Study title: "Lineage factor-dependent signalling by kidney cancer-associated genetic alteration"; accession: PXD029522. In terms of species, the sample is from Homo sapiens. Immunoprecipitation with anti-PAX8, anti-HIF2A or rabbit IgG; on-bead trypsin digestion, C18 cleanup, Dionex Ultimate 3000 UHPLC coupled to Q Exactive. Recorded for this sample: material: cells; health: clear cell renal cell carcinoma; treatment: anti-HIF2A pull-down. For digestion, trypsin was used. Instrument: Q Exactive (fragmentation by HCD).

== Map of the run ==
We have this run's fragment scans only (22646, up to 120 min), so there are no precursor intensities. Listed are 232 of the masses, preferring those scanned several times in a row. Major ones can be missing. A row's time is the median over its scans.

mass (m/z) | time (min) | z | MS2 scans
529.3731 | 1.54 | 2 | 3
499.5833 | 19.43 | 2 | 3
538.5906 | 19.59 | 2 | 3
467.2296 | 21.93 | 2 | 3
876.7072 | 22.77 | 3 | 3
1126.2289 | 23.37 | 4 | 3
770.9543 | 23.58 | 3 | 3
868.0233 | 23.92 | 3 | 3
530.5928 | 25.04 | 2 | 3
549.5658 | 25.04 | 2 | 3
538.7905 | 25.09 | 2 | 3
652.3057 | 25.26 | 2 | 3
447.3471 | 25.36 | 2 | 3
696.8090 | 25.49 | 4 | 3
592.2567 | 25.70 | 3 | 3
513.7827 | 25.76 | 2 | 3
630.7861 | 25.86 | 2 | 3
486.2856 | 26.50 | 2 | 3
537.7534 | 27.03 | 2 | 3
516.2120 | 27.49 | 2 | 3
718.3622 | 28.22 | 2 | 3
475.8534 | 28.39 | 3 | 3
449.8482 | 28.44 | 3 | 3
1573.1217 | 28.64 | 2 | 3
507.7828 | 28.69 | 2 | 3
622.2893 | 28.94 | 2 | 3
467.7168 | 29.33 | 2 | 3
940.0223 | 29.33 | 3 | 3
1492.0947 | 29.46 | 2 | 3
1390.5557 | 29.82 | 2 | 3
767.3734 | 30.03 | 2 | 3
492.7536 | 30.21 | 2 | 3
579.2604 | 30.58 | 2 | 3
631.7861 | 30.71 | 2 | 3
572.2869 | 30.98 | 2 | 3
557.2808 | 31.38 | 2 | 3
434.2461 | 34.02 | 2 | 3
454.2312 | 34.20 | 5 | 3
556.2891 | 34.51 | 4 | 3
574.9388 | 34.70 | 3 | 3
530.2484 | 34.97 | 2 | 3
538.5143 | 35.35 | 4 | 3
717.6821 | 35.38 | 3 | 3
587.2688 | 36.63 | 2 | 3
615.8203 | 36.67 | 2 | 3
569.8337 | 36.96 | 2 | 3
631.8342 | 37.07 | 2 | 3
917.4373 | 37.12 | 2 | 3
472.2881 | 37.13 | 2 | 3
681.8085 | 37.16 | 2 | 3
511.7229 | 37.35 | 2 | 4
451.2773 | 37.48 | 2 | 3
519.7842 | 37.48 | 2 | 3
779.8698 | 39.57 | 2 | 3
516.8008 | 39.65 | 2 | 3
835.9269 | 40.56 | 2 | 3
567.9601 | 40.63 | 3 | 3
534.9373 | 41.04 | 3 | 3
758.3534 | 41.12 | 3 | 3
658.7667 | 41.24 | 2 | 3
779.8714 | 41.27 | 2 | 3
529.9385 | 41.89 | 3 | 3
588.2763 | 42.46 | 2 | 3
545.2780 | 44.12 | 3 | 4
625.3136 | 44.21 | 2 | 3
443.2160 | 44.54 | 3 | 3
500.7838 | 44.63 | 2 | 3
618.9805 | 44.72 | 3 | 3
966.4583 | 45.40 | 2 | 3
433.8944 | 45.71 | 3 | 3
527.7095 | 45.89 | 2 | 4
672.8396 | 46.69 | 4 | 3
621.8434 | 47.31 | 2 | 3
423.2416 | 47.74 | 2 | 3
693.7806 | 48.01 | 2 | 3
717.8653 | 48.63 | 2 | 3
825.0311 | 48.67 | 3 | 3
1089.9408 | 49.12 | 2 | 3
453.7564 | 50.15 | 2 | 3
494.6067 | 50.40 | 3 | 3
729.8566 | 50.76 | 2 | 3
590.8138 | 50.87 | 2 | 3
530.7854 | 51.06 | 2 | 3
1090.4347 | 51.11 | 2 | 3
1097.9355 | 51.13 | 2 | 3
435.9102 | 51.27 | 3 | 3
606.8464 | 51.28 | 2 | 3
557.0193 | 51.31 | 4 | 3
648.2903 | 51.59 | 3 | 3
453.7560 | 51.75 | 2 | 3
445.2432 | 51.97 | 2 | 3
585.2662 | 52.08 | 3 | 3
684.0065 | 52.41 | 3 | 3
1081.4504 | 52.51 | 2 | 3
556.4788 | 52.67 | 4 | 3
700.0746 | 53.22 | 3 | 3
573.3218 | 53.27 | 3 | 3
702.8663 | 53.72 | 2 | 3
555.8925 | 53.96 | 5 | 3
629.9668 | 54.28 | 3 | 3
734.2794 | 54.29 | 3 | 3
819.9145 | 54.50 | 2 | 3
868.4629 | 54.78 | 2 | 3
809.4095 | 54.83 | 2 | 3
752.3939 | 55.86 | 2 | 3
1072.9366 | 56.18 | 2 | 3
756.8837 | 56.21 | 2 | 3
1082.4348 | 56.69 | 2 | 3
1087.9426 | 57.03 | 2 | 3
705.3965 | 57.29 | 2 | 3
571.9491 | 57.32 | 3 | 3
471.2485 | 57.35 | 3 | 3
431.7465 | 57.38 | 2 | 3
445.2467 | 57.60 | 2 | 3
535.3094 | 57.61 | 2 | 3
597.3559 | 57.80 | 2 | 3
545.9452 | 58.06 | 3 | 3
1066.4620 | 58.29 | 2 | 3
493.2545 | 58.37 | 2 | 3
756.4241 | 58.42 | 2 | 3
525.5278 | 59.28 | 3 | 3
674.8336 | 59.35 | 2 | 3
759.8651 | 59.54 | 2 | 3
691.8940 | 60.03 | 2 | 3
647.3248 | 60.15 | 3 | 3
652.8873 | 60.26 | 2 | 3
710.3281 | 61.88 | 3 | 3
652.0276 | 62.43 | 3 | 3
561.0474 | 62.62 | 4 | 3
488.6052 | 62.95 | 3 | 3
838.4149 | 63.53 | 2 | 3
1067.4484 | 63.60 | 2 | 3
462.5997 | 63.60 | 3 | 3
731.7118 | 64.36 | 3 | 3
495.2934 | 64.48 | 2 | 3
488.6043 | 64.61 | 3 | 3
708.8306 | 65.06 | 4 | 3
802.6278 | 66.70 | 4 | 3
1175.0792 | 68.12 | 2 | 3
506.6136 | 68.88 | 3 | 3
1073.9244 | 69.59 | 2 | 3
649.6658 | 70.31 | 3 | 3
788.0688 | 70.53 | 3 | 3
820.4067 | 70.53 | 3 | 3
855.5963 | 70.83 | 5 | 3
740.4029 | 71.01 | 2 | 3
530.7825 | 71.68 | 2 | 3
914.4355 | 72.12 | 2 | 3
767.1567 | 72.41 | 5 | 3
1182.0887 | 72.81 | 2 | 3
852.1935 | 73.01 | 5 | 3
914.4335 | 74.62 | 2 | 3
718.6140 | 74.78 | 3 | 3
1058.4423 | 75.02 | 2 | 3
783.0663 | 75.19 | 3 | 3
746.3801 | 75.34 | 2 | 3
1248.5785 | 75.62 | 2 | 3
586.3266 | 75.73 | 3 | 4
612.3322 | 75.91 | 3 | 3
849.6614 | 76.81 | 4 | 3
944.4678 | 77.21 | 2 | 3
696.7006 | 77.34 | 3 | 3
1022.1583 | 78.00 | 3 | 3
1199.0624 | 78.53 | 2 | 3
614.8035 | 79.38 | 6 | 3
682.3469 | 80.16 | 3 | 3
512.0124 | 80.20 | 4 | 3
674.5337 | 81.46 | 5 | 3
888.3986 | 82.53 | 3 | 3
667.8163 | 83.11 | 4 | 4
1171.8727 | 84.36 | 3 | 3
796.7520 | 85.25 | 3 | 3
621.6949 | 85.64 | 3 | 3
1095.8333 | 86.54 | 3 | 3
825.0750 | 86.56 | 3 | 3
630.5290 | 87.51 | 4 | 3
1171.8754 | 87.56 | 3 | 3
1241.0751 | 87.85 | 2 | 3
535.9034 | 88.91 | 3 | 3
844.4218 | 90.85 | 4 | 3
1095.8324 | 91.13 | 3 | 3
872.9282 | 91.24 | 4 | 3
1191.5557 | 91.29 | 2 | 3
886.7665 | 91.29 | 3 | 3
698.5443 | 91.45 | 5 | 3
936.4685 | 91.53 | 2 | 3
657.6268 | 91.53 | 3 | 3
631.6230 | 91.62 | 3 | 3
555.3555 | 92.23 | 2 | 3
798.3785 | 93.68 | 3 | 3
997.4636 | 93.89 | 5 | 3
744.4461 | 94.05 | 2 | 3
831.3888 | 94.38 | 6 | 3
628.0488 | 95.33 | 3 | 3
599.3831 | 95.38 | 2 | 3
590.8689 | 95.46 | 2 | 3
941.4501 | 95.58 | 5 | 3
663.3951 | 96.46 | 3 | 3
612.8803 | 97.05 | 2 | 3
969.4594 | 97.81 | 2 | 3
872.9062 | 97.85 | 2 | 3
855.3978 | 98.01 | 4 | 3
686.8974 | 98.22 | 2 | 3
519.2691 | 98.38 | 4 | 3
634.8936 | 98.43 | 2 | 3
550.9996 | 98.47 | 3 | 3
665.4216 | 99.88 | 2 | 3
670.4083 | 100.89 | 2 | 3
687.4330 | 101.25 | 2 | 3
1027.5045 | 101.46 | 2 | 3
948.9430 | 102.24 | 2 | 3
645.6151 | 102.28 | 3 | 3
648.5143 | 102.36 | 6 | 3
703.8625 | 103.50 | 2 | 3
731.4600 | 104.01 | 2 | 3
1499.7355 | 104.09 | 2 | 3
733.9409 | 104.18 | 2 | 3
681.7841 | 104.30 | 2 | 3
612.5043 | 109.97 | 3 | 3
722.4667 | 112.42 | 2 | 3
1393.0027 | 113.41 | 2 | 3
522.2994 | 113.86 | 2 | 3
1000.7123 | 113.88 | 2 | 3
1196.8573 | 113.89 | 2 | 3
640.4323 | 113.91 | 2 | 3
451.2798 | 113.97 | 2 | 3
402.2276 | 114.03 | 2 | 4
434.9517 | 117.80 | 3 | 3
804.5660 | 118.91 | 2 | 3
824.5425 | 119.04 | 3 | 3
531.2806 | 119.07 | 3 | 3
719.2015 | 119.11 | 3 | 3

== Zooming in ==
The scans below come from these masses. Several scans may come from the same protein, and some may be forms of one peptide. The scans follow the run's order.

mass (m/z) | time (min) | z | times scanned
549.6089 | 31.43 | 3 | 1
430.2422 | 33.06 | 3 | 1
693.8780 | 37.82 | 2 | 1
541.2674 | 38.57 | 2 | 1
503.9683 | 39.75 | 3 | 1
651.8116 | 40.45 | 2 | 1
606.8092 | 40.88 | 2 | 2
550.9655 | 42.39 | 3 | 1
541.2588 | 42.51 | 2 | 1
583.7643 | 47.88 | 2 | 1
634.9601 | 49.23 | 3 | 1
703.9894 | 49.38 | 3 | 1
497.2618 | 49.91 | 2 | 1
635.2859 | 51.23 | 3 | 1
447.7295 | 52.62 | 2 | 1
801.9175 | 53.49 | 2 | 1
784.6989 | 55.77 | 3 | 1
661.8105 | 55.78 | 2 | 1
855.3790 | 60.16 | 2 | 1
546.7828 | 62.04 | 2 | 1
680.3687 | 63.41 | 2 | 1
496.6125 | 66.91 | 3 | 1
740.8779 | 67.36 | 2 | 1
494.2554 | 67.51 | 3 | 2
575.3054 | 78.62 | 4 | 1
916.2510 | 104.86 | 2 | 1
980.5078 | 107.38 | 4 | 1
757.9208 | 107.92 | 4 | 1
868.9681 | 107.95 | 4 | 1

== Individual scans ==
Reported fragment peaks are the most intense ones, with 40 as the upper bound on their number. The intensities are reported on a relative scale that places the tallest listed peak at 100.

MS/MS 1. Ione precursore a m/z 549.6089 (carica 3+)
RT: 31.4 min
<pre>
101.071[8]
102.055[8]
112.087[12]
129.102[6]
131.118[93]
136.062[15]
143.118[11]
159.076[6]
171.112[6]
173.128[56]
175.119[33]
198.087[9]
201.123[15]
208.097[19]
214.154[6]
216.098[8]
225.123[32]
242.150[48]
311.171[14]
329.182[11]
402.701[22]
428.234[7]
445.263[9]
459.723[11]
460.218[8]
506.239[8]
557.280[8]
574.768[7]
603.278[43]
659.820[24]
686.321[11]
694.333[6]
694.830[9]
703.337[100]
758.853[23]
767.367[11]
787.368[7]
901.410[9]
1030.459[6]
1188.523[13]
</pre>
Matches:
1. LQSIGTENTEENRR (confidence 0.98)
Protein: Fructose-bisphosphate aldolase A (ALDOA, P04075)
Peak annotations: int(SI-CO) = 173.128, b2 = 242.150, y10++ = 603.278, y1 = 175.119, b2-NH3 = 225.123, y11++ = 659.820, y13-NH3++ = 758.853, y6++ = 402.701, int(SI) = 201.123, b3-H2O = 311.171, y10-NH3 = 1188.523, immonium R-NH3 = 112.087, b3 = 329.182, y13++ = 767.367, y5-NH3 = 686.321, int(IG-CO) = 143.118, y7++ = 459.723, y7-NH3 = 901.410, int(QS-H2O) = 198.087, y12-H2O++ iso1 = 694.830, y3 = 445.263, int(QS) = 216.098, immonium E = 102.055, y4-NH3 = 557.280, immonium Q = 101.071, y6-NH3 = 787.368, y3-NH3 = 428.234, y9++ = 574.768, y8-NH3 = 1030.459, a2 = 214.154, y12-H2O++ = 694.333, int(IG) = 171.112, int(GT) = 159.076

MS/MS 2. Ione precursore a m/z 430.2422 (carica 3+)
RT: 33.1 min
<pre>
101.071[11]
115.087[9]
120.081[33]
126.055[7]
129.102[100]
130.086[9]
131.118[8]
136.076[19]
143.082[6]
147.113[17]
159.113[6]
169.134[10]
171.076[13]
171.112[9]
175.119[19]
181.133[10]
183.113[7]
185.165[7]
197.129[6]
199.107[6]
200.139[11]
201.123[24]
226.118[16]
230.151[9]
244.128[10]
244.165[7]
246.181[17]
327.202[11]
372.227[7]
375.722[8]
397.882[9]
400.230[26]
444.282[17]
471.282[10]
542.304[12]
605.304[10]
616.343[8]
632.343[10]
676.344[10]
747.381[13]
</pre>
Matches:
1. QSVDKVTSPTKV (confidence 0.55)
Protein: Caldesmon (CALD1, Q05682), if the peptide is right
Peak annotations: y2 = 246.181, y4 = 444.282, a1 = 101.071

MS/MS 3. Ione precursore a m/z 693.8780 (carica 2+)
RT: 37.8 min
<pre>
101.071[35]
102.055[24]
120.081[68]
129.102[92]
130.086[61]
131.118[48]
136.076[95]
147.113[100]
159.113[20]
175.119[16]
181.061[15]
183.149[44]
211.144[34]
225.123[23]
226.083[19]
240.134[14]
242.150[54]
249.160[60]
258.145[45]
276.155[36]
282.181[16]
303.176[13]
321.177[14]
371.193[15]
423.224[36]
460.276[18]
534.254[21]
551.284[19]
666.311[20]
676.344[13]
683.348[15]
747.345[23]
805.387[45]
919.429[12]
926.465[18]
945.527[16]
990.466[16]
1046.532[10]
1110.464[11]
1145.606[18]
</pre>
Matches:
1. IQEAGTEVVK(+114.03)AK (confidence 0.40)
Protein: Malate dehydrogenase, mitochondrial (MDH2, P40926), if the peptide is right
Peak annotations: y1 = 147.113, y1-H2O = 129.102, y1-NH3 = 130.086, b2 = 242.150, immonium Q = 101.071, immonium E = 102.055, b2-NH3 = 225.123, y10 = 1145.606, y3 = 460.276, y8 = 945.527, b3 = 371.193

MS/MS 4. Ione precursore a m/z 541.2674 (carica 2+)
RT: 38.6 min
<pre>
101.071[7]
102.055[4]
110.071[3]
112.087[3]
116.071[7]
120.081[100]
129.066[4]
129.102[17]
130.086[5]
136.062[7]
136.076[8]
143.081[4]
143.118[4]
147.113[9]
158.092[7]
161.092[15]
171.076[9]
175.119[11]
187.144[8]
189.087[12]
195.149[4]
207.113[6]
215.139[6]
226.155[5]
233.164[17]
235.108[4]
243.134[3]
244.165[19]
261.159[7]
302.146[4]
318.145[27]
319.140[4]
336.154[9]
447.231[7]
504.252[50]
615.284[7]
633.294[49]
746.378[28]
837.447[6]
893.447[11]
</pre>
Matches:
1. TSFLEGGASGR (confidence 0.99)
Protein: Protein bicaudal C homolog 1 (BICC1, Q9H694)
Peak annotations: immonium F = 120.081, y6 = 504.252, y7 = 633.294, y8 = 746.378, b3-H2O = 318.145, int(FL-CO) = 233.164, a2 = 161.092, b2 = 189.087, y9 = 893.447, y1 = 175.119, b2-H2O = 171.076, b3 = 336.154, y1-NH3 = 158.092, int(GA-CO) = 101.071, y7-H2O = 615.284, y5 = 447.231, int(FL) = 261.159, int(LE-CO) = 215.139, int(SF-CO) = 207.113, y3-NH3 = 302.146, int(SF) = 235.108, immonium E = 102.055, int(GA) = 129.066, int(LE) = 243.134, immonium R-NH3 = 112.087

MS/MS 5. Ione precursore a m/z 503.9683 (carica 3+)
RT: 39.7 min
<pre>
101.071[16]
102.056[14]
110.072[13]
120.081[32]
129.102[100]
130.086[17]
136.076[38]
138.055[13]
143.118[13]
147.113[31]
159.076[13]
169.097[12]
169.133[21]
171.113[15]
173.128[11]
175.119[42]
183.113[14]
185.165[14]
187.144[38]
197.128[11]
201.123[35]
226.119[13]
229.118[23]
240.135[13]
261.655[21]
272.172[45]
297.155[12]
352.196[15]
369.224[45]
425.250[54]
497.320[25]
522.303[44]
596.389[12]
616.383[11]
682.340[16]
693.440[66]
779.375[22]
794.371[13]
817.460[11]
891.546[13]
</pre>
Matches:
1. KGPAAPPPTPVKPPR (confidence 0.99)
Protein: Caveolae-associated protein 3 (CAVIN3, Q969G5)
Peak annotations: y6 = 693.440, b5 = 425.250, y3 = 369.224, y2 = 272.172, b6 = 522.303, y1 = 175.119, y4 = 497.320, int(PV-CO) = 169.133, b6++ = 261.655, y3-NH3 = 352.196, int(PAA) = 240.135, y8 = 891.546, int(GPA) = 226.119, y5 = 596.389, int(GPAA) = 297.155, b2-NH3 = 169.097, int(PV) = 197.128, b9 = 817.460

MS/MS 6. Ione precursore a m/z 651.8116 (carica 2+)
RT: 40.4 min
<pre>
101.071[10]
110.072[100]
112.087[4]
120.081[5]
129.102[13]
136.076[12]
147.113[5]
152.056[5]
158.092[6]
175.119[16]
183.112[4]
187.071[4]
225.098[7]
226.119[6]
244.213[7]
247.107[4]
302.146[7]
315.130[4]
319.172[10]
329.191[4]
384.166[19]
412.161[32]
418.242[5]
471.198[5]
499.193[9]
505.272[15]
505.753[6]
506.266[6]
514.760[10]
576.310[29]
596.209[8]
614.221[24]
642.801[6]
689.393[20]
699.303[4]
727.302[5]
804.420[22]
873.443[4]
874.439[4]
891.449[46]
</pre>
Matches:
1. (-17.03)-QYHSDIASVSGR (confidence 0.90)
Protein: Protein bicaudal C homolog 1 (BICC1, Q9H694)
Peak annotations: immonium H = 110.072, y9 = 891.449, b3 = 412.161, y6 = 576.310, b5 = 614.221, y8 = 804.420, y7 = 689.393, a3 = 384.166, y1 = 175.119, y5 = 505.272, immonium Y = 136.076, immonium Q = 101.071, y10++ = 514.760, y3 = 319.172, b4 = 499.193, b5-H2O = 596.209, y3-NH3 = 302.146, int(HS) = 225.098, y1-NH3 = 158.092, parent-H2O++ = 642.801, y10-H2O++ = 505.753, b6 = 727.302, a4 = 471.198, y4 = 418.242, a2 = 247.107, y9-H2O = 873.443, immonium R-NH3 = 112.087

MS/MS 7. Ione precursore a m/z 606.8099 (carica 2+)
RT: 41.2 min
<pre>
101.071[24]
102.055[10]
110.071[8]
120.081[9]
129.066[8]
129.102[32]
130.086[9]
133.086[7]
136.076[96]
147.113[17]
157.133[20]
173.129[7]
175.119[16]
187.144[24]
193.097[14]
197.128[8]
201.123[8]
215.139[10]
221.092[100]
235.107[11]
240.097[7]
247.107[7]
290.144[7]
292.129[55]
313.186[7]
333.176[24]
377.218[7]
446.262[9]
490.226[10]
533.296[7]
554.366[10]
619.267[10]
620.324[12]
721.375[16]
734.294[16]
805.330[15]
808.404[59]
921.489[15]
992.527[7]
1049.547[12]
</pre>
Matches:
1. YGAISTSSLGEK (confidence 0.99)
Protein: Protein bicaudal C homolog 1 (BICC1, Q9H694)
Peak annotations: b2 = 221.092, immonium Y = 136.076, y8 = 808.404, b3 = 292.129, y1-H2O = 129.102, int(GA-CO) = 101.071, y3 = 333.176, y1 = 147.113, y7 = 721.375, y9 = 921.489, a2 = 193.097, y6 = 620.324, y11 = 1049.547, immonium E = 102.055, y1-NH3 = 130.086, y4 = 446.262, int(GA) = 129.066, int(IS) = 201.123, int(IS-CO) = 173.129, y10 = 992.527, y5 = 533.296

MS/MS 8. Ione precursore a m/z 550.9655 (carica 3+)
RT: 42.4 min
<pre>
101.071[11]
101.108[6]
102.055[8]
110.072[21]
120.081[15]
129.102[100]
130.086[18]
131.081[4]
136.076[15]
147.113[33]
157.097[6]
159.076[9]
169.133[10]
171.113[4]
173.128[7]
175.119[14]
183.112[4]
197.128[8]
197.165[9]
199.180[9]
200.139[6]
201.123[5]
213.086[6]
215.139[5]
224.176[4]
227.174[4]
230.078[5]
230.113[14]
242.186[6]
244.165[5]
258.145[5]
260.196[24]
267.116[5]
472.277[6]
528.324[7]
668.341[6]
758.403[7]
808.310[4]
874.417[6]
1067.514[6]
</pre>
Matches:
1. KISAALN(+0.98)GHAQSPDIK (confidence 0.85)
Protein: Protein bicaudal C homolog 1 (BICC1, Q9H694)
Peak annotations: y1-H2O = 129.102, y1 = 147.113, y2 = 260.196, immonium H = 110.072, y1-NH3 = 130.086, int(SAA) = 230.113, immonium Q = 101.071, y7 = 758.403, y10 = 1067.514, a1 = 101.108, y4 = 472.277, b2 = 242.186, b2-H2O = 224.176

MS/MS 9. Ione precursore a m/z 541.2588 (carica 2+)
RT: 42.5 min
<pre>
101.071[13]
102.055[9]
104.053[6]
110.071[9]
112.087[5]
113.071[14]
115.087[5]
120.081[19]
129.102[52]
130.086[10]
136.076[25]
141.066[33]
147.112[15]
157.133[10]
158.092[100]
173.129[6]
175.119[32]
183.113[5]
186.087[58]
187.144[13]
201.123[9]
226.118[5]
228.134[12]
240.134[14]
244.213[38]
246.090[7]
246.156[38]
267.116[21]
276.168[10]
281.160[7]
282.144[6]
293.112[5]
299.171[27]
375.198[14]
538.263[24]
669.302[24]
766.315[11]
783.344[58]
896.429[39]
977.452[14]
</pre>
Matches:
1. NALNMYEAR (confidence 0.99)
Protein: Protein bicaudal C homolog 1 (BICC1, Q9H694)
Peak annotations: a2 = 158.092, y6 = 783.344, b2 = 186.087, y7 = 896.429, y2 = 246.156, y1 = 175.119, b3 = 299.171, immonium Y = 136.076, y5 = 669.302, y4 = 538.263, y3 = 375.198, int(LN) = 228.134, y6-NH3 = 766.315, immonium E = 102.055, int(NM) = 246.090, b3-H2O = 281.160, immonium M = 104.053, b3-NH3 = 282.144, int(YE) = 293.112, immonium R-NH3 = 112.087

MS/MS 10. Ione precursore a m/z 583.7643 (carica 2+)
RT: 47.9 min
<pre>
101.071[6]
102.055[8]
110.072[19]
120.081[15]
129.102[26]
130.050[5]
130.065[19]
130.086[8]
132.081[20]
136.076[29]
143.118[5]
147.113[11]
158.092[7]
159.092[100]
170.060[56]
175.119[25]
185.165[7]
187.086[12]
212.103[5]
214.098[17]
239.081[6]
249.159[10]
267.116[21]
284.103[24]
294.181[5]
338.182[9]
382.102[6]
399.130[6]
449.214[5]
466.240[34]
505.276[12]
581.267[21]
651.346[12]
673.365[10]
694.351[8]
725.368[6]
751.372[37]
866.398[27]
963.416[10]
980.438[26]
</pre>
Matches:
1. WNDGLDQYR (confidence 0.99)
Protein: Bifunctional 3'-phosphoadenosine 5'-phosphosulfate synthase 2 (PAPSS2, O95340) (or a close relative)
Peak annotations: immonium W = 159.092, y6 = 751.372, y3 = 466.240, immonium Y = 136.076, y7 = 866.398, y8 = 980.438, y1 = 175.119, b2-NH3 = 284.103, y4 = 581.267, y8-NH3 = 963.416, y2 = 338.182, y5 = 694.351, y1-NH3 = 158.092, immonium Q = 101.071, b3-NH3 = 399.130, y3-NH3 = 449.214

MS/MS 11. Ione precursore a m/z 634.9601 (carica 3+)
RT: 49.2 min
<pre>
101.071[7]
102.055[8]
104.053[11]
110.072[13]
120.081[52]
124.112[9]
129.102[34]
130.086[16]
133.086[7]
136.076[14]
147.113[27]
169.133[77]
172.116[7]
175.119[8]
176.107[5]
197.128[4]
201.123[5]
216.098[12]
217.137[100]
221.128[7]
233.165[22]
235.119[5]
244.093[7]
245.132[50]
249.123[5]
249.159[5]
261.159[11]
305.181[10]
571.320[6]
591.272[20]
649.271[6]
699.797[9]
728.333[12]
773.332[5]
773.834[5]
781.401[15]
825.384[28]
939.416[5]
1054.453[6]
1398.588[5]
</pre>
Matches:
1. IMLFTNEDNPHGNDSAK (confidence 0.99)
Protein: X-ray repair cross-complementing protein 6 (XRCC6, P12956)
Peak annotations: a2 = 217.137, immonium F = 120.081, b2 = 245.132, y1-H2O = 129.102, y8 = 825.384, y1 = 147.113, int(LF-CO) = 233.165, y6 = 591.272, y1-NH3 = 130.086, immonium H = 110.072, int(TN) = 216.098, y7 = 728.333, immonium M = 104.053, int(LF) = 261.159, y3 = 305.181, y13++ = 699.797, immonium E = 102.055, int(NE) = 244.093, int(FT-CO) = 221.128, y10 = 1054.453, y12++ = 649.271, int(FT) = 249.123, y14++ iso1 = 773.834, y13 = 1398.588, y2-NH3 = 201.123, int(PH) = 235.119, y14++ = 773.332

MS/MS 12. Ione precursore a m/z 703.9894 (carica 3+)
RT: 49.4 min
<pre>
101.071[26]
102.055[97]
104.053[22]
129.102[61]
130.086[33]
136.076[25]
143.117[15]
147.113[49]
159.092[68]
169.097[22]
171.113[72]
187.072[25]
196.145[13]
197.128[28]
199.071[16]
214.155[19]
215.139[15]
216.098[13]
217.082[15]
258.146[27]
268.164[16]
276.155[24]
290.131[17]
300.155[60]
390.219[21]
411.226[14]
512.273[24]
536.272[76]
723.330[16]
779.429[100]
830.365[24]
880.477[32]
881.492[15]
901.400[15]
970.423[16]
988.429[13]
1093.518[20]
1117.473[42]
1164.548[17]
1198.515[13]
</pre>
Matches:
1. LGEMWNNTAADDKQPYEK (confidence 0.90)
Protein: High mobility group protein B1 (HMGB1, P09429)
Peak annotations: immonium E = 102.055, y4 = 536.272, b2 = 171.113, immonium W = 159.092, y1-H2O = 129.102, b3 = 300.155, y1 = 147.113, y1-NH3 = 130.086, y2-H2O = 258.146, immonium Q = 101.071, int(GE) = 187.072, immonium Y = 136.076, y2 = 276.155, immonium M = 104.053, y9 = 1093.518, y10 = 1164.548, y16++ = 970.423, a2 = 143.117, int(NT) = 216.098

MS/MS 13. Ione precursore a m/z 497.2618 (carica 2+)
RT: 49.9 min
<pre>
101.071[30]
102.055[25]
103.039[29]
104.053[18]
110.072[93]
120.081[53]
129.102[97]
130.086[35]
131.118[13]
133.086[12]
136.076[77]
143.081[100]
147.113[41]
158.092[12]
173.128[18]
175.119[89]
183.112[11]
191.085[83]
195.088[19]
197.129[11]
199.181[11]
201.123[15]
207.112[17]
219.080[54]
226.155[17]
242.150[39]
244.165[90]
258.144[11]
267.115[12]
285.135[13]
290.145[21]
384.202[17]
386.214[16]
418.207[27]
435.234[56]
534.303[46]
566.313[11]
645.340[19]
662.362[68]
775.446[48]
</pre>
Matches:
1. SMIQVPYR (confidence 0.99)
Protein: Ubiquitin carboxyl-terminal hydrolase 25 (USP25, Q9UHP3)
Peak annotations: y1 = 175.119, a2 = 191.085, immonium Y = 136.076, y5 = 662.362, y3 = 435.234, b2 = 219.080, y6 = 775.446, y4 = 534.303, int(IQ) = 242.150, immonium Q = 101.071, y3-NH3 = 418.207, y5-NH3 = 645.340, immonium M = 104.053, y1-NH3 = 158.092, int(VP) = 197.129

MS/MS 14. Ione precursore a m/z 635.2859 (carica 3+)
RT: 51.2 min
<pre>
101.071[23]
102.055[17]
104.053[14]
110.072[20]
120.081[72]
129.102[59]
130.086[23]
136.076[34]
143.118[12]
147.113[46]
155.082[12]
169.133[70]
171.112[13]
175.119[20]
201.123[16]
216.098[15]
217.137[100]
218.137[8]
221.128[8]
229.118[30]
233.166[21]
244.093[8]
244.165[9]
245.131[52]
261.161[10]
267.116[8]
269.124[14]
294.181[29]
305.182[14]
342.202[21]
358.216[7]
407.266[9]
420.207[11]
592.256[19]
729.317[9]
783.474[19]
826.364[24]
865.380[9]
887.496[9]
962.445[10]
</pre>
Relative to scan 11, this peptide measures about 0.98 Da heavier. Recurring here: scan 11's b2, y1 and y3. Moved by the same mass: that scan's y6 to 592.256, y7 to 729.317, y8 to 826.364.
Matches:
1. IMLFTNEDNPHGN(+0.98)DSAK (confidence 0.98)
Protein: X-ray repair cross-complementing protein 6 (XRCC6, P12956)
Peak annotations: a2 = 217.137, immonium F = 120.081, y1-H2O = 129.102, b2 = 245.131, y1 = 147.113, y8 = 826.364, y1-NH3 = 130.086, int(LF-CO) = 233.166, immonium H = 110.072, y6 = 592.256, immonium E = 102.055, y2-NH3 = 201.123, int(TN) = 216.098, y3 = 305.182, immonium M = 104.053, y4 = 420.207, int(LF) = 261.161, y7 = 729.317, a2 iso1 = 218.137, int(NE) = 244.093, b3 = 358.216

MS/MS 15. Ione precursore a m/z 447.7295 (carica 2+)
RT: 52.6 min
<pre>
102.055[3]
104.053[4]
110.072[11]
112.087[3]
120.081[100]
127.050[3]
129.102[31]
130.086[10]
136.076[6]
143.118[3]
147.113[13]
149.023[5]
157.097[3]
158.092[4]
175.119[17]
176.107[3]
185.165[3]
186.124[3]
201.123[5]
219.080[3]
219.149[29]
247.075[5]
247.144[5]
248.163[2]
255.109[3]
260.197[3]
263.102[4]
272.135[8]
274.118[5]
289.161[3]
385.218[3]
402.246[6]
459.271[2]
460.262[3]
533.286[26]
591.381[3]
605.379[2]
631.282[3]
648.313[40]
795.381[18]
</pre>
Matches:
1. VFDMLNR (confidence 0.99)
Protein: Eukaryotic initiation factor 4A-I (EIF4A1, P60842) (or a close relative)
Peak annotations: immonium F = 120.081, y5 = 648.313, a2 = 219.149, y4 = 533.286, y6 = 795.381, y1 = 175.119, y2-NH3 = 272.135, y3 = 402.246, b2 = 247.144, int(DM) = 247.075, y1-NH3 = 158.092, int(FD) = 263.102, immonium M = 104.053, immonium R-NH3 = 112.087, y2 = 289.161, y3-NH3 = 385.218, int(DM-CO) = 219.080, y5-NH3 = 631.282

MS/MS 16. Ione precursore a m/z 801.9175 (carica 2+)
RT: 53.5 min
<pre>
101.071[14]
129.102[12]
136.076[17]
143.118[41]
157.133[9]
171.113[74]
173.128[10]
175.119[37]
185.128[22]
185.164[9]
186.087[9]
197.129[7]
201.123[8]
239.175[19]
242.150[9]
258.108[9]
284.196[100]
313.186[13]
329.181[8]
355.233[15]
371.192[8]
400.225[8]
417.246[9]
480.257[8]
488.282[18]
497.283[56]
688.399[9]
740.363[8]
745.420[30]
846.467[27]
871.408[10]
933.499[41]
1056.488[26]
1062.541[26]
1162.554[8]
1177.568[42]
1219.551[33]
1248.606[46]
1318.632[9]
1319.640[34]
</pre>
Matches:
1. GILAADESTGSIAK(+114.03)R (confidence 0.90)
Protein: Fructose-bisphosphate aldolase A (ALDOA, P04075)
Peak annotations: b3 = 284.196, b2 = 171.113, y11 = 1248.606, y10 = 1177.568, a2 = 143.118, y8 = 933.499, y1 = 175.119, y12 = 1319.640, y6 = 745.420, y7 = 846.467, y9 = 1062.541, int(LA) = 185.128, y3 = 488.282, b4 = 355.233, int(SI-CO) = 173.128, int(AAD) = 258.108, y5 = 688.399, int(LA-CO) = 157.133, y2 = 417.246, int(LAAD) = 371.192, int(GSIA) = 329.181, int(SI) = 201.123

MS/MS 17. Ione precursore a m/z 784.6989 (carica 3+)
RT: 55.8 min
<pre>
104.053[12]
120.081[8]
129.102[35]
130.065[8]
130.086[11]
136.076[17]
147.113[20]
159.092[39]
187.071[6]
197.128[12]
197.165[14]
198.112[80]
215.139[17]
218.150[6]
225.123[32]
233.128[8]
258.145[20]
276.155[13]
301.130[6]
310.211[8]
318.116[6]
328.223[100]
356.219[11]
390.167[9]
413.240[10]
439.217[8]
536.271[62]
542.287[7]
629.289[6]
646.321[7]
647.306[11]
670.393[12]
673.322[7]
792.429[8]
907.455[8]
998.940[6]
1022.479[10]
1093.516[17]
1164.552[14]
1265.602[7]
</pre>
Relative to scan 12, the neutral mass is about 242.13 Da heavier. Shared peaks include that scan's y1, y2, y4, y9 and y10. Shifted by that mass: that scan's b2 to 413.240 (b3 here), b3 to 542.287 (b4 here).
Matches:
1. K(+114.03)LGEMWNNTAADDKQPYEK (confidence 0.90)
Protein: High mobility group protein B1 (HMGB1, P09429)
Peak annotations: a2 = 328.223, y4 = 536.271, immonium W = 159.092, y1-H2O = 129.102, y2-H2O = 258.145, y1 = 147.113, y9 = 1093.516, a1 = 215.139, immonium Y = 136.076, y10 = 1164.552, y2 = 276.155, immonium M = 104.053, y5-NH3 = 647.306, b2 = 356.219, y1-NH3 = 130.086, b3 = 413.240, y8 = 1022.479, int(PYE) = 390.167, y7 = 907.455, y6 = 792.429, y3 = 439.217, b4 = 542.287, y5-H2O = 646.321, b5 = 673.322, y11 = 1265.602, int(GE) = 187.071, int(WN) = 301.130, y17++ = 998.940

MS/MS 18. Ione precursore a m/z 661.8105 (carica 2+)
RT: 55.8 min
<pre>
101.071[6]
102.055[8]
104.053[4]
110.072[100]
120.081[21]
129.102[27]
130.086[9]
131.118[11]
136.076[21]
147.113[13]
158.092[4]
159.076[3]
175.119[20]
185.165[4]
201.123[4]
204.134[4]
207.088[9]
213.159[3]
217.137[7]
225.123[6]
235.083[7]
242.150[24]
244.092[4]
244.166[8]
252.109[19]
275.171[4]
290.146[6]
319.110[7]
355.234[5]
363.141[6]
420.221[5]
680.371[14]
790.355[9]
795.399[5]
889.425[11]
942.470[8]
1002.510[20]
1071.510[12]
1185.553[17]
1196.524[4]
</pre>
Matches:
1. HNEFDFISGTR (confidence 0.99)
Protein: Bifunctional 3'-phosphoadenosine 5'-phosphosulfate synthase 2 (PAPSS2, O95340)
Peak annotations: immonium H = 110.072, immonium F = 120.081, y1 = 175.119, b2 = 252.109, y10 = 1185.553, y6 = 680.371, y9 = 1071.510, immonium E = 102.055, y8 = 942.470, b2-NH3 = 235.083, b3-H2O = 363.141, y7 = 795.399, y4 = 420.221, int(IS) = 201.123, y1-NH3 = 158.092, int(NE) = 244.092, int(GT) = 159.076

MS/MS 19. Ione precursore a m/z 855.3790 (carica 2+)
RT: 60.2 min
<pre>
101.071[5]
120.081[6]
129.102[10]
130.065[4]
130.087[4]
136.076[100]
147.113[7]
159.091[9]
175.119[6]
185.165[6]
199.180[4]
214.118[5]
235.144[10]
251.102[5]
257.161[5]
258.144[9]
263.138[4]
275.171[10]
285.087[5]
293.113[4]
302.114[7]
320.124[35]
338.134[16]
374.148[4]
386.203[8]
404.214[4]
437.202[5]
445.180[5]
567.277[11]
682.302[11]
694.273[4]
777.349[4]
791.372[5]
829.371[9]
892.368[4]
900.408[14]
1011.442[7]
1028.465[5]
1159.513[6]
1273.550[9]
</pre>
Matches:
1. SSYVNMQAFDYEQK (confidence 0.99)
Protein: Protein bicaudal C homolog 1 (BICC1, Q9H694)
Peak annotations: immonium Y = 136.076, b3-H2O = 320.124, b3 = 338.134, y7 = 900.408, y4 = 567.277, y5 = 682.302, int(YV-CO) = 235.144, y1-H2O = 129.102, y2 = 275.171, y6 = 829.371, y10 = 1273.550, y2-NH3 = 258.144, y3-H2O = 386.203, y1 = 147.113, immonium F = 120.081, y9 = 1159.513, y2-H2O = 257.161, immonium Q = 101.071, int(VN) = 214.118, b4 = 437.202, int(SY) = 251.102, y3 = 404.214, int(YE) = 293.113, int(NMQ) = 374.148, y1-NH3 = 130.087, int(YV) = 263.138

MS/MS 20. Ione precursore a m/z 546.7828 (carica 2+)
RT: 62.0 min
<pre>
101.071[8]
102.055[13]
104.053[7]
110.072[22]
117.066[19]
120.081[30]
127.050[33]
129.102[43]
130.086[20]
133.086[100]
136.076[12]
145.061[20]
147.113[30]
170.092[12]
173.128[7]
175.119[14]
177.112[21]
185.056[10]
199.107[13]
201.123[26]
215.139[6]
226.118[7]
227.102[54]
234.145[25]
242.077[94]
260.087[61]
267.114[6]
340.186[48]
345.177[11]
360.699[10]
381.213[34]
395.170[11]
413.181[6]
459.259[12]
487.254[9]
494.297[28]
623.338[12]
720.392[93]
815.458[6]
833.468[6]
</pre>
Matches:
1. GSDLPELFSK (confidence 0.99)
Protein: Protein bicaudal C homolog 1 (BICC1, Q9H694)
Peak annotations: b3-H2O = 242.077, y6 = 720.392, b3 = 260.087, int(PE) = 227.102, int(LPE) = 340.186, y1-H2O = 129.102, y3 = 381.213, b2-H2O = 127.050, immonium F = 120.081, y1 = 147.113, y4 = 494.297, y2 = 234.145, y1-NH3 = 130.086, b2 = 145.061, a2 = 117.066, immonium E = 102.055, int(PE-CO) = 199.107, y5 = 623.338, y6++ = 360.699, int(PELF) = 487.254, y7 = 833.468, y7-H2O = 815.458

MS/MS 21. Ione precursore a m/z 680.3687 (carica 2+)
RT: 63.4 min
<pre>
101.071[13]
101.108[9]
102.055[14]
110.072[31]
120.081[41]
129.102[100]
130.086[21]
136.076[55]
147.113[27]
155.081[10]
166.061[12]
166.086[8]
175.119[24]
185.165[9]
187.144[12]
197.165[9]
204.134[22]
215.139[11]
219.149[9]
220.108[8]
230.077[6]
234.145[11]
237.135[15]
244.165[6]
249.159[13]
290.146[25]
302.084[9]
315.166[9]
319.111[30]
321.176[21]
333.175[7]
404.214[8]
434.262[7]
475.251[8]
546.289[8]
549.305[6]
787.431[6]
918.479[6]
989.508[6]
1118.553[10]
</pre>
Matches:
1. KLEAMLQAAAEGK (confidence 0.99)
Protein: Protein bicaudal C homolog 1 (BICC1, Q9H694)
Peak annotations: y1-H2O = 129.102, y1 = 147.113, y2 = 204.134, y1-NH3 = 130.086, immonium E = 102.055, immonium Q = 101.071, y11 = 1118.553, a1 = 101.108, y3-H2O = 315.166, y6 = 546.289, y5 = 475.251, y4 = 404.214, y3 = 333.175, y9 = 918.479, y10 = 989.508, y8 = 787.431

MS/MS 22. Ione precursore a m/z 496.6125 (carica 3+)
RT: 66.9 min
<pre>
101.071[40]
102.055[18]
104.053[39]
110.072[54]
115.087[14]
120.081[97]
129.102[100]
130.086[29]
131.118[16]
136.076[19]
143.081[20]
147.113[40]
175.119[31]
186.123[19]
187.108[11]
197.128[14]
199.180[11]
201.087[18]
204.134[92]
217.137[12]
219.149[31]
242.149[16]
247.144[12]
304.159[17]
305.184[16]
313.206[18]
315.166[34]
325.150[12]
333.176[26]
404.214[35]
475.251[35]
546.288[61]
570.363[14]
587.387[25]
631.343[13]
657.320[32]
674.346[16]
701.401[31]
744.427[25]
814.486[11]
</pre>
Against scan 21, this peptide measures about 128.09 Da heavier. Shared peaks include that scan's y1, y2, y3, y4, y5 and y6.
Matches:
1. KKLEAMLQAAAEGK (confidence 0.99)
Protein: Protein bicaudal C homolog 1 (BICC1, Q9H694)
Peak annotations: b2++ = 129.102, y2 = 204.134, y6 = 546.288, immonium Q = 101.071, y1 = 147.113, immonium M = 104.053, y5 = 475.251, y4 = 404.214, y3-H2O = 315.166, y7-NH3 = 657.320, b6 = 701.401, y1-NH3 = 130.086, y3 = 333.176, int(AA) = 143.081, y2-H2O = 186.123, int(EA) = 201.087, immonium E = 102.055, y7 = 674.346, int(LQ) = 242.149, b5 = 570.363, int(AA-CO) = 115.087, b7 = 814.486, y2-NH3 = 187.108

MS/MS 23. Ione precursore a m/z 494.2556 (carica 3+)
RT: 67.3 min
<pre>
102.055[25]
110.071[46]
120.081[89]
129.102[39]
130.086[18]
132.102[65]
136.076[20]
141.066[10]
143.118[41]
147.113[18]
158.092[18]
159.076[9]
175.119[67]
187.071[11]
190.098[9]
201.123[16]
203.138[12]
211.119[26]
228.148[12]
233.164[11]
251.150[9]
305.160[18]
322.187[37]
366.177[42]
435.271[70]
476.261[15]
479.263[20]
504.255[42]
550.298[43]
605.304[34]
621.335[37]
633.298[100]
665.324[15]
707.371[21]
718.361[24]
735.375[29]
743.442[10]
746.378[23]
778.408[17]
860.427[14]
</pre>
Matches:
1. ARFEELNADLFR (confidence 0.99)
Protein: Heat shock cognate 71 kDa protein (HSPA8, P11142) (or a close relative)
Peak annotations: b5 = 633.298, immonium F = 120.081, y3 = 435.271, y1 = 175.119, y4 = 550.298, b4 = 504.255, y2 = 322.187, y5 = 621.335, a5 = 605.304, y6 = 735.375, b2-NH3 = 211.119, immonium E = 102.055, b6 = 746.378, y1-NH3 = 158.092, y2-NH3 = 305.160, a4 = 476.261, b7 = 860.427, b2 = 228.148, int(AD) = 187.071, int(AD-CO) = 159.076

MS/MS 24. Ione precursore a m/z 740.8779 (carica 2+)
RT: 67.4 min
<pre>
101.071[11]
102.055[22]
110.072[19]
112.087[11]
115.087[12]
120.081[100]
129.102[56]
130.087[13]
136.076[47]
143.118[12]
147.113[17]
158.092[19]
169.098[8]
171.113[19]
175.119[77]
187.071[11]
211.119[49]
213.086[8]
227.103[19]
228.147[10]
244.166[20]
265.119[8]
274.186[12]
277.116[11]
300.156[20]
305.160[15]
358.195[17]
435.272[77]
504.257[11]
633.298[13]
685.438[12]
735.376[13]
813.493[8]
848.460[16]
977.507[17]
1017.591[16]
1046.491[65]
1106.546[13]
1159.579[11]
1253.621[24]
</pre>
The same neutral mass as scan 23, at another charge and at about the same time. Shared peaks include that scan's b2, b4, b5, y1, y3 and y6.
Matches:
1. ARFEELNADLFR (confidence 0.99)
Protein: Heat shock cognate 71 kDa protein (HSPA8, P11142) (or a close relative)
Peak annotations: immonium F = 120.081, y1 = 175.119, y3 = 435.272, b9 = 1046.491, b2-NH3 = 211.119, y10 = 1253.621, immonium E = 102.055, int(ADL) = 300.156, y1-NH3 = 158.092, y8 = 977.507, y7 = 848.460, y2-NH3 = 305.160, y6 = 735.376, b5 = 633.298, y9 = 1106.546, immonium R-NH3 = 112.087, b4 = 504.257, int(AD) = 187.071, int(FE) = 277.116, b10 = 1159.579, b2 = 228.147

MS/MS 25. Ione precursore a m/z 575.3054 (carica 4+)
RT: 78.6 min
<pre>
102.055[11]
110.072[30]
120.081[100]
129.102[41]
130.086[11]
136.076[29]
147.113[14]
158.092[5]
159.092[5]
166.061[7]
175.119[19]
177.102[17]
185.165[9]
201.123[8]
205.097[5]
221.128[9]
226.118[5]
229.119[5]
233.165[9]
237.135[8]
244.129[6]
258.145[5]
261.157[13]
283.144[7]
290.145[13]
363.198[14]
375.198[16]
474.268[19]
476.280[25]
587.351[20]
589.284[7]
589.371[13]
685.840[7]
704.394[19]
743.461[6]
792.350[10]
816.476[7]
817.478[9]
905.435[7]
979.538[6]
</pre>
Matches:
1. RKDGVFLYFEDNAGVIVNNK (confidence 0.90)
Protein: Large ribosomal subunit protein uL14 (RPL23, P62829)
Peak annotations: immonium F = 120.081, y1-H2O = 129.102, immonium Y = 136.076, y5 = 587.351, y4 = 474.268, y3 = 375.198, y1 = 147.113, y2 = 261.157, y1-NH3 = 130.086, immonium E = 102.055, b11++ = 685.840, b7 = 816.476, b8 = 979.538, y2-NH3 = 244.129
Looks chimeric with: GFGSDKEAILDIITSR, charge 3, m/z 574.64; its peaks: y1 = 175.119, b2 = 205.097, y3 = 363.198, y4 = 476.280, y5 = 589.371, y6 = 704.394, b8 = 792.350, y7 = 817.478, b9 = 905.435

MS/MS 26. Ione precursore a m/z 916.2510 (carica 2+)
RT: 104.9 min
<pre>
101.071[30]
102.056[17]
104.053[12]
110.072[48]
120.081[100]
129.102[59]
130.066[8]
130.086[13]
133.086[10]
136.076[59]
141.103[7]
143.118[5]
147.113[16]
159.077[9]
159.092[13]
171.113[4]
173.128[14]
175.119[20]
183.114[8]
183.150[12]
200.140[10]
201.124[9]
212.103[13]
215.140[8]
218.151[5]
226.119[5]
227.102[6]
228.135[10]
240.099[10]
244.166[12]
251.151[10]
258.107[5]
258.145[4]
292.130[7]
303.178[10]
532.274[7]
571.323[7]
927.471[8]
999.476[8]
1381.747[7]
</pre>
Matches: not identified

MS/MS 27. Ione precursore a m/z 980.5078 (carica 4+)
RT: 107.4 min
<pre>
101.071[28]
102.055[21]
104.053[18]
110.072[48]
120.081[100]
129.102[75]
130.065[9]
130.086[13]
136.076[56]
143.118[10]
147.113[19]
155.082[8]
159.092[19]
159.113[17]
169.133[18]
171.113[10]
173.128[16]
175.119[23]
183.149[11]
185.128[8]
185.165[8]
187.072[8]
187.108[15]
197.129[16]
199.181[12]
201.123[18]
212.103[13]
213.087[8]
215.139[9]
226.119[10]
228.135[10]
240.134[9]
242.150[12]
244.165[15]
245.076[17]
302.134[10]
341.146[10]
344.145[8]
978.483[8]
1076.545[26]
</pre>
Matches:
1. EGTAMLLEHLAGSLASAIPVSTQLDIAAQHHLFMMGR via the M+2 peak (confidence 0.60)
Protein: Protein bicaudal C homolog 1 (BICC1, Q9H694), if the peptide is right
Peak annotations: immonium F = 120.081, immonium H = 110.072, immonium Q = 101.071, y19++ = 1076.545, y1 = 175.119, a1 = 102.055, immonium M = 104.053, int(LAG) = 242.150, b4-H2O = 341.146, b2 = 187.072, y17++ = 978.483

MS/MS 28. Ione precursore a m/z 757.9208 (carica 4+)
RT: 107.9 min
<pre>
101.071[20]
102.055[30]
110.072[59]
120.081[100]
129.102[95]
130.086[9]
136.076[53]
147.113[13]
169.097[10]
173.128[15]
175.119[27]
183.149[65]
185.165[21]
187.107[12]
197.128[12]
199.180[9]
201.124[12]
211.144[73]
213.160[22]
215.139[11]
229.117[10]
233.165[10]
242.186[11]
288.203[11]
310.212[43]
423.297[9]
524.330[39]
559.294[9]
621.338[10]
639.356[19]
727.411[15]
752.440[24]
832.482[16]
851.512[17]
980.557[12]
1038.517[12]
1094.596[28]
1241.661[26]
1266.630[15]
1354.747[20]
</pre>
Matches:
1. LKVFYEEELDVPLVLFNEVLDHVLR (confidence 0.90)
Protein: Cytoplasmic dynein 1 heavy chain 1 (DYNC1H1, Q14204)
Peak annotations: immonium F = 120.081, int(PL) = 211.144, int(PL-CO) = 183.149, immonium H = 110.072, immonium Y = 136.076, int(VPL) = 310.212, y4 = 524.330, immonium E = 102.055, y9 = 1094.596, y1 = 175.119, y10 = 1241.661, y6 = 752.440, int(LV) = 213.160, int(LV-CO) = 185.165, y11 = 1354.747, y5 = 639.356, y7 = 851.512, y14++ = 832.482, b10 = 1266.630, y12++ = 727.411, int(VP) = 197.128, y8 = 980.557, int(LD-CO) = 201.124, b8 = 1038.517, b2 = 242.186, y2 = 288.203, y10++ = 621.338, int(LD) = 229.117, int(PLVL) = 423.297

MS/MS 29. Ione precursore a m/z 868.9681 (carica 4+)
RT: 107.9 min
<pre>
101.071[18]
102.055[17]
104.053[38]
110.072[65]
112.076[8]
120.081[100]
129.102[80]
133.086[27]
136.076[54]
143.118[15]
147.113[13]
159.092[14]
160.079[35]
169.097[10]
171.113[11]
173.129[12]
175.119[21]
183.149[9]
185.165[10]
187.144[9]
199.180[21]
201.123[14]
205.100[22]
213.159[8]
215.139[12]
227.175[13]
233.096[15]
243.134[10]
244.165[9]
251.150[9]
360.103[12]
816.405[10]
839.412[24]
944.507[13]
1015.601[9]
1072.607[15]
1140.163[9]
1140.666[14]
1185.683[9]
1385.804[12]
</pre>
Matches:
1. MTDDELVYNIHLAVNFLVSLLKKNWQNVR (confidence 0.90)
Protein: Large ribosomal subunit protein uL1 (RPL10A, P62906)
Peak annotations: immonium F = 120.081, immonium H = 110.072, immonium Y = 136.076, immonium M = 104.053, a2 = 205.100, y1 = 175.119, int(LL-CO) = 199.180, immonium Q = 101.071, immonium E = 102.055, y8 = 1072.607, int(AV-CO) = 143.118, b2 = 233.096, int(SL) = 201.123, immonium W = 159.092, y19++ iso1 = 1140.666, y7 = 944.507, int(LL) = 227.175, y11 = 1385.804, int(DDE) = 360.103, int(EL-CO) = 215.139, int(SL-CO) = 173.129, int(AV) = 171.113, y6 = 816.405, int(LV-CO) = 185.165, int(EL) = 243.134, int(IH) = 251.150, y9 = 1185.683, y19++ = 1140.163, int(LV) = 213.159

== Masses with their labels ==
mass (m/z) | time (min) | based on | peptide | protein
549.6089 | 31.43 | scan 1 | LQSIGTENTEENRR | ALDOA
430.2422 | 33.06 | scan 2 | QSVDKVTSPTKV (uncertain) | CALD1, if the peptide is right
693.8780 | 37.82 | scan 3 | IQEAGTEVVK(+114.03)AK (only a guess) | MDH2, if the peptide is right
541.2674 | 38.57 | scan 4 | TSFLEGGASGR | BICC1
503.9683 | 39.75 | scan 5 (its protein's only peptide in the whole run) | KGPAAPPPTPVKPPR | CAVIN3 (rests on one peptide)
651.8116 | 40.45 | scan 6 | (-17.03)-QYHSDIASVSGR | BICC1
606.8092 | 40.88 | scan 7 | YGAISTSSLGEK | BICC1
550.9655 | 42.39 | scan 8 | KISAALN(+0.98)GHAQSPDIK | BICC1
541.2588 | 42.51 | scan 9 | NALNMYEAR | BICC1
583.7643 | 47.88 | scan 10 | WNDGLDQYR | PAPSS2 (or a close relative)
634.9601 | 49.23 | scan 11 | IMLFTNEDNPHGNDSAK | XRCC6
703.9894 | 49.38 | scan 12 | LGEMWNNTAADDKQPYEK | HMGB1
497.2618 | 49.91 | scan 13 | SMIQVPYR | USP25
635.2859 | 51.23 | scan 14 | IMLFTNEDNPHGN(+0.98)DSAK | XRCC6
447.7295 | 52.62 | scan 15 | VFDMLNR | EIF4A1 (or a close relative)
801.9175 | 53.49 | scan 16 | GILAADESTGSIAK(+114.03)R | ALDOA
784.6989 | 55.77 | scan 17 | K(+114.03)LGEMWNNTAADDKQPYEK | HMGB1
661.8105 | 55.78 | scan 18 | HNEFDFISGTR | PAPSS2
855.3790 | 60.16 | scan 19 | SSYVNMQAFDYEQK | BICC1
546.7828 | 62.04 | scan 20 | GSDLPELFSK | BICC1
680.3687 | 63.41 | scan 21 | KLEAMLQAAAEGK | BICC1
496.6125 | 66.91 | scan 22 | KKLEAMLQAAAEGK | BICC1
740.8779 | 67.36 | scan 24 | ARFEELNADLFR | HSPA8 (or a close relative)
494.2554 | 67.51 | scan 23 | ARFEELNADLFR | HSPA8 (or a close relative)
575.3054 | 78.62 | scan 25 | RKDGVFLYFEDNAGVIVNNK | RPL23
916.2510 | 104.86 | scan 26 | unassigned | -
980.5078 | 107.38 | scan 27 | EGTAMLLEHLAGSLASAIPVSTQLDIAAQHHLFMMGR via the M+2 peak (uncertain) | BICC1, if the peptide is right
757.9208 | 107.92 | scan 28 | LKVFYEEELDVPLVLFNEVLDHVLR | DYNC1H1
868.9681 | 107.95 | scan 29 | MTDDELVYNIHLAVNFLVSLLKKNWQNVR | RPL10A

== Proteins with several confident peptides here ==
- Scans 1 and 16: 2 peptides of Fructose-bisphosphate aldolase A (ALDOA, P04075). These scans cover residues 29-57 of its 364 residues.
- Scans 4, 6, 7, 8, 9, 19, 20, 21 and 22: 9 peptides of Protein bicaudal C homolog 1 (BICC1, Q9H694). These scans cover residues 56-69, 403-411, 565-592, 721-734, 875-884, 948-958 and 962-973 of its 974 residues. Scan 27 may belong here too.
- Scans 10 and 18: 2 peptides of Bifunctional 3'-phosphoadenosine 5'-phosphosulfate synthase 2 (PAPSS2, O95340). These scans cover residues 379-387 and 570-580 of its 614 residues. 1 of the peptides could also come from a close relative.
- Scans 12 and 17: 2 peptides of High mobility group protein B1 (HMGB1, P09429). These scans cover residues 128-146 of its 215 residues.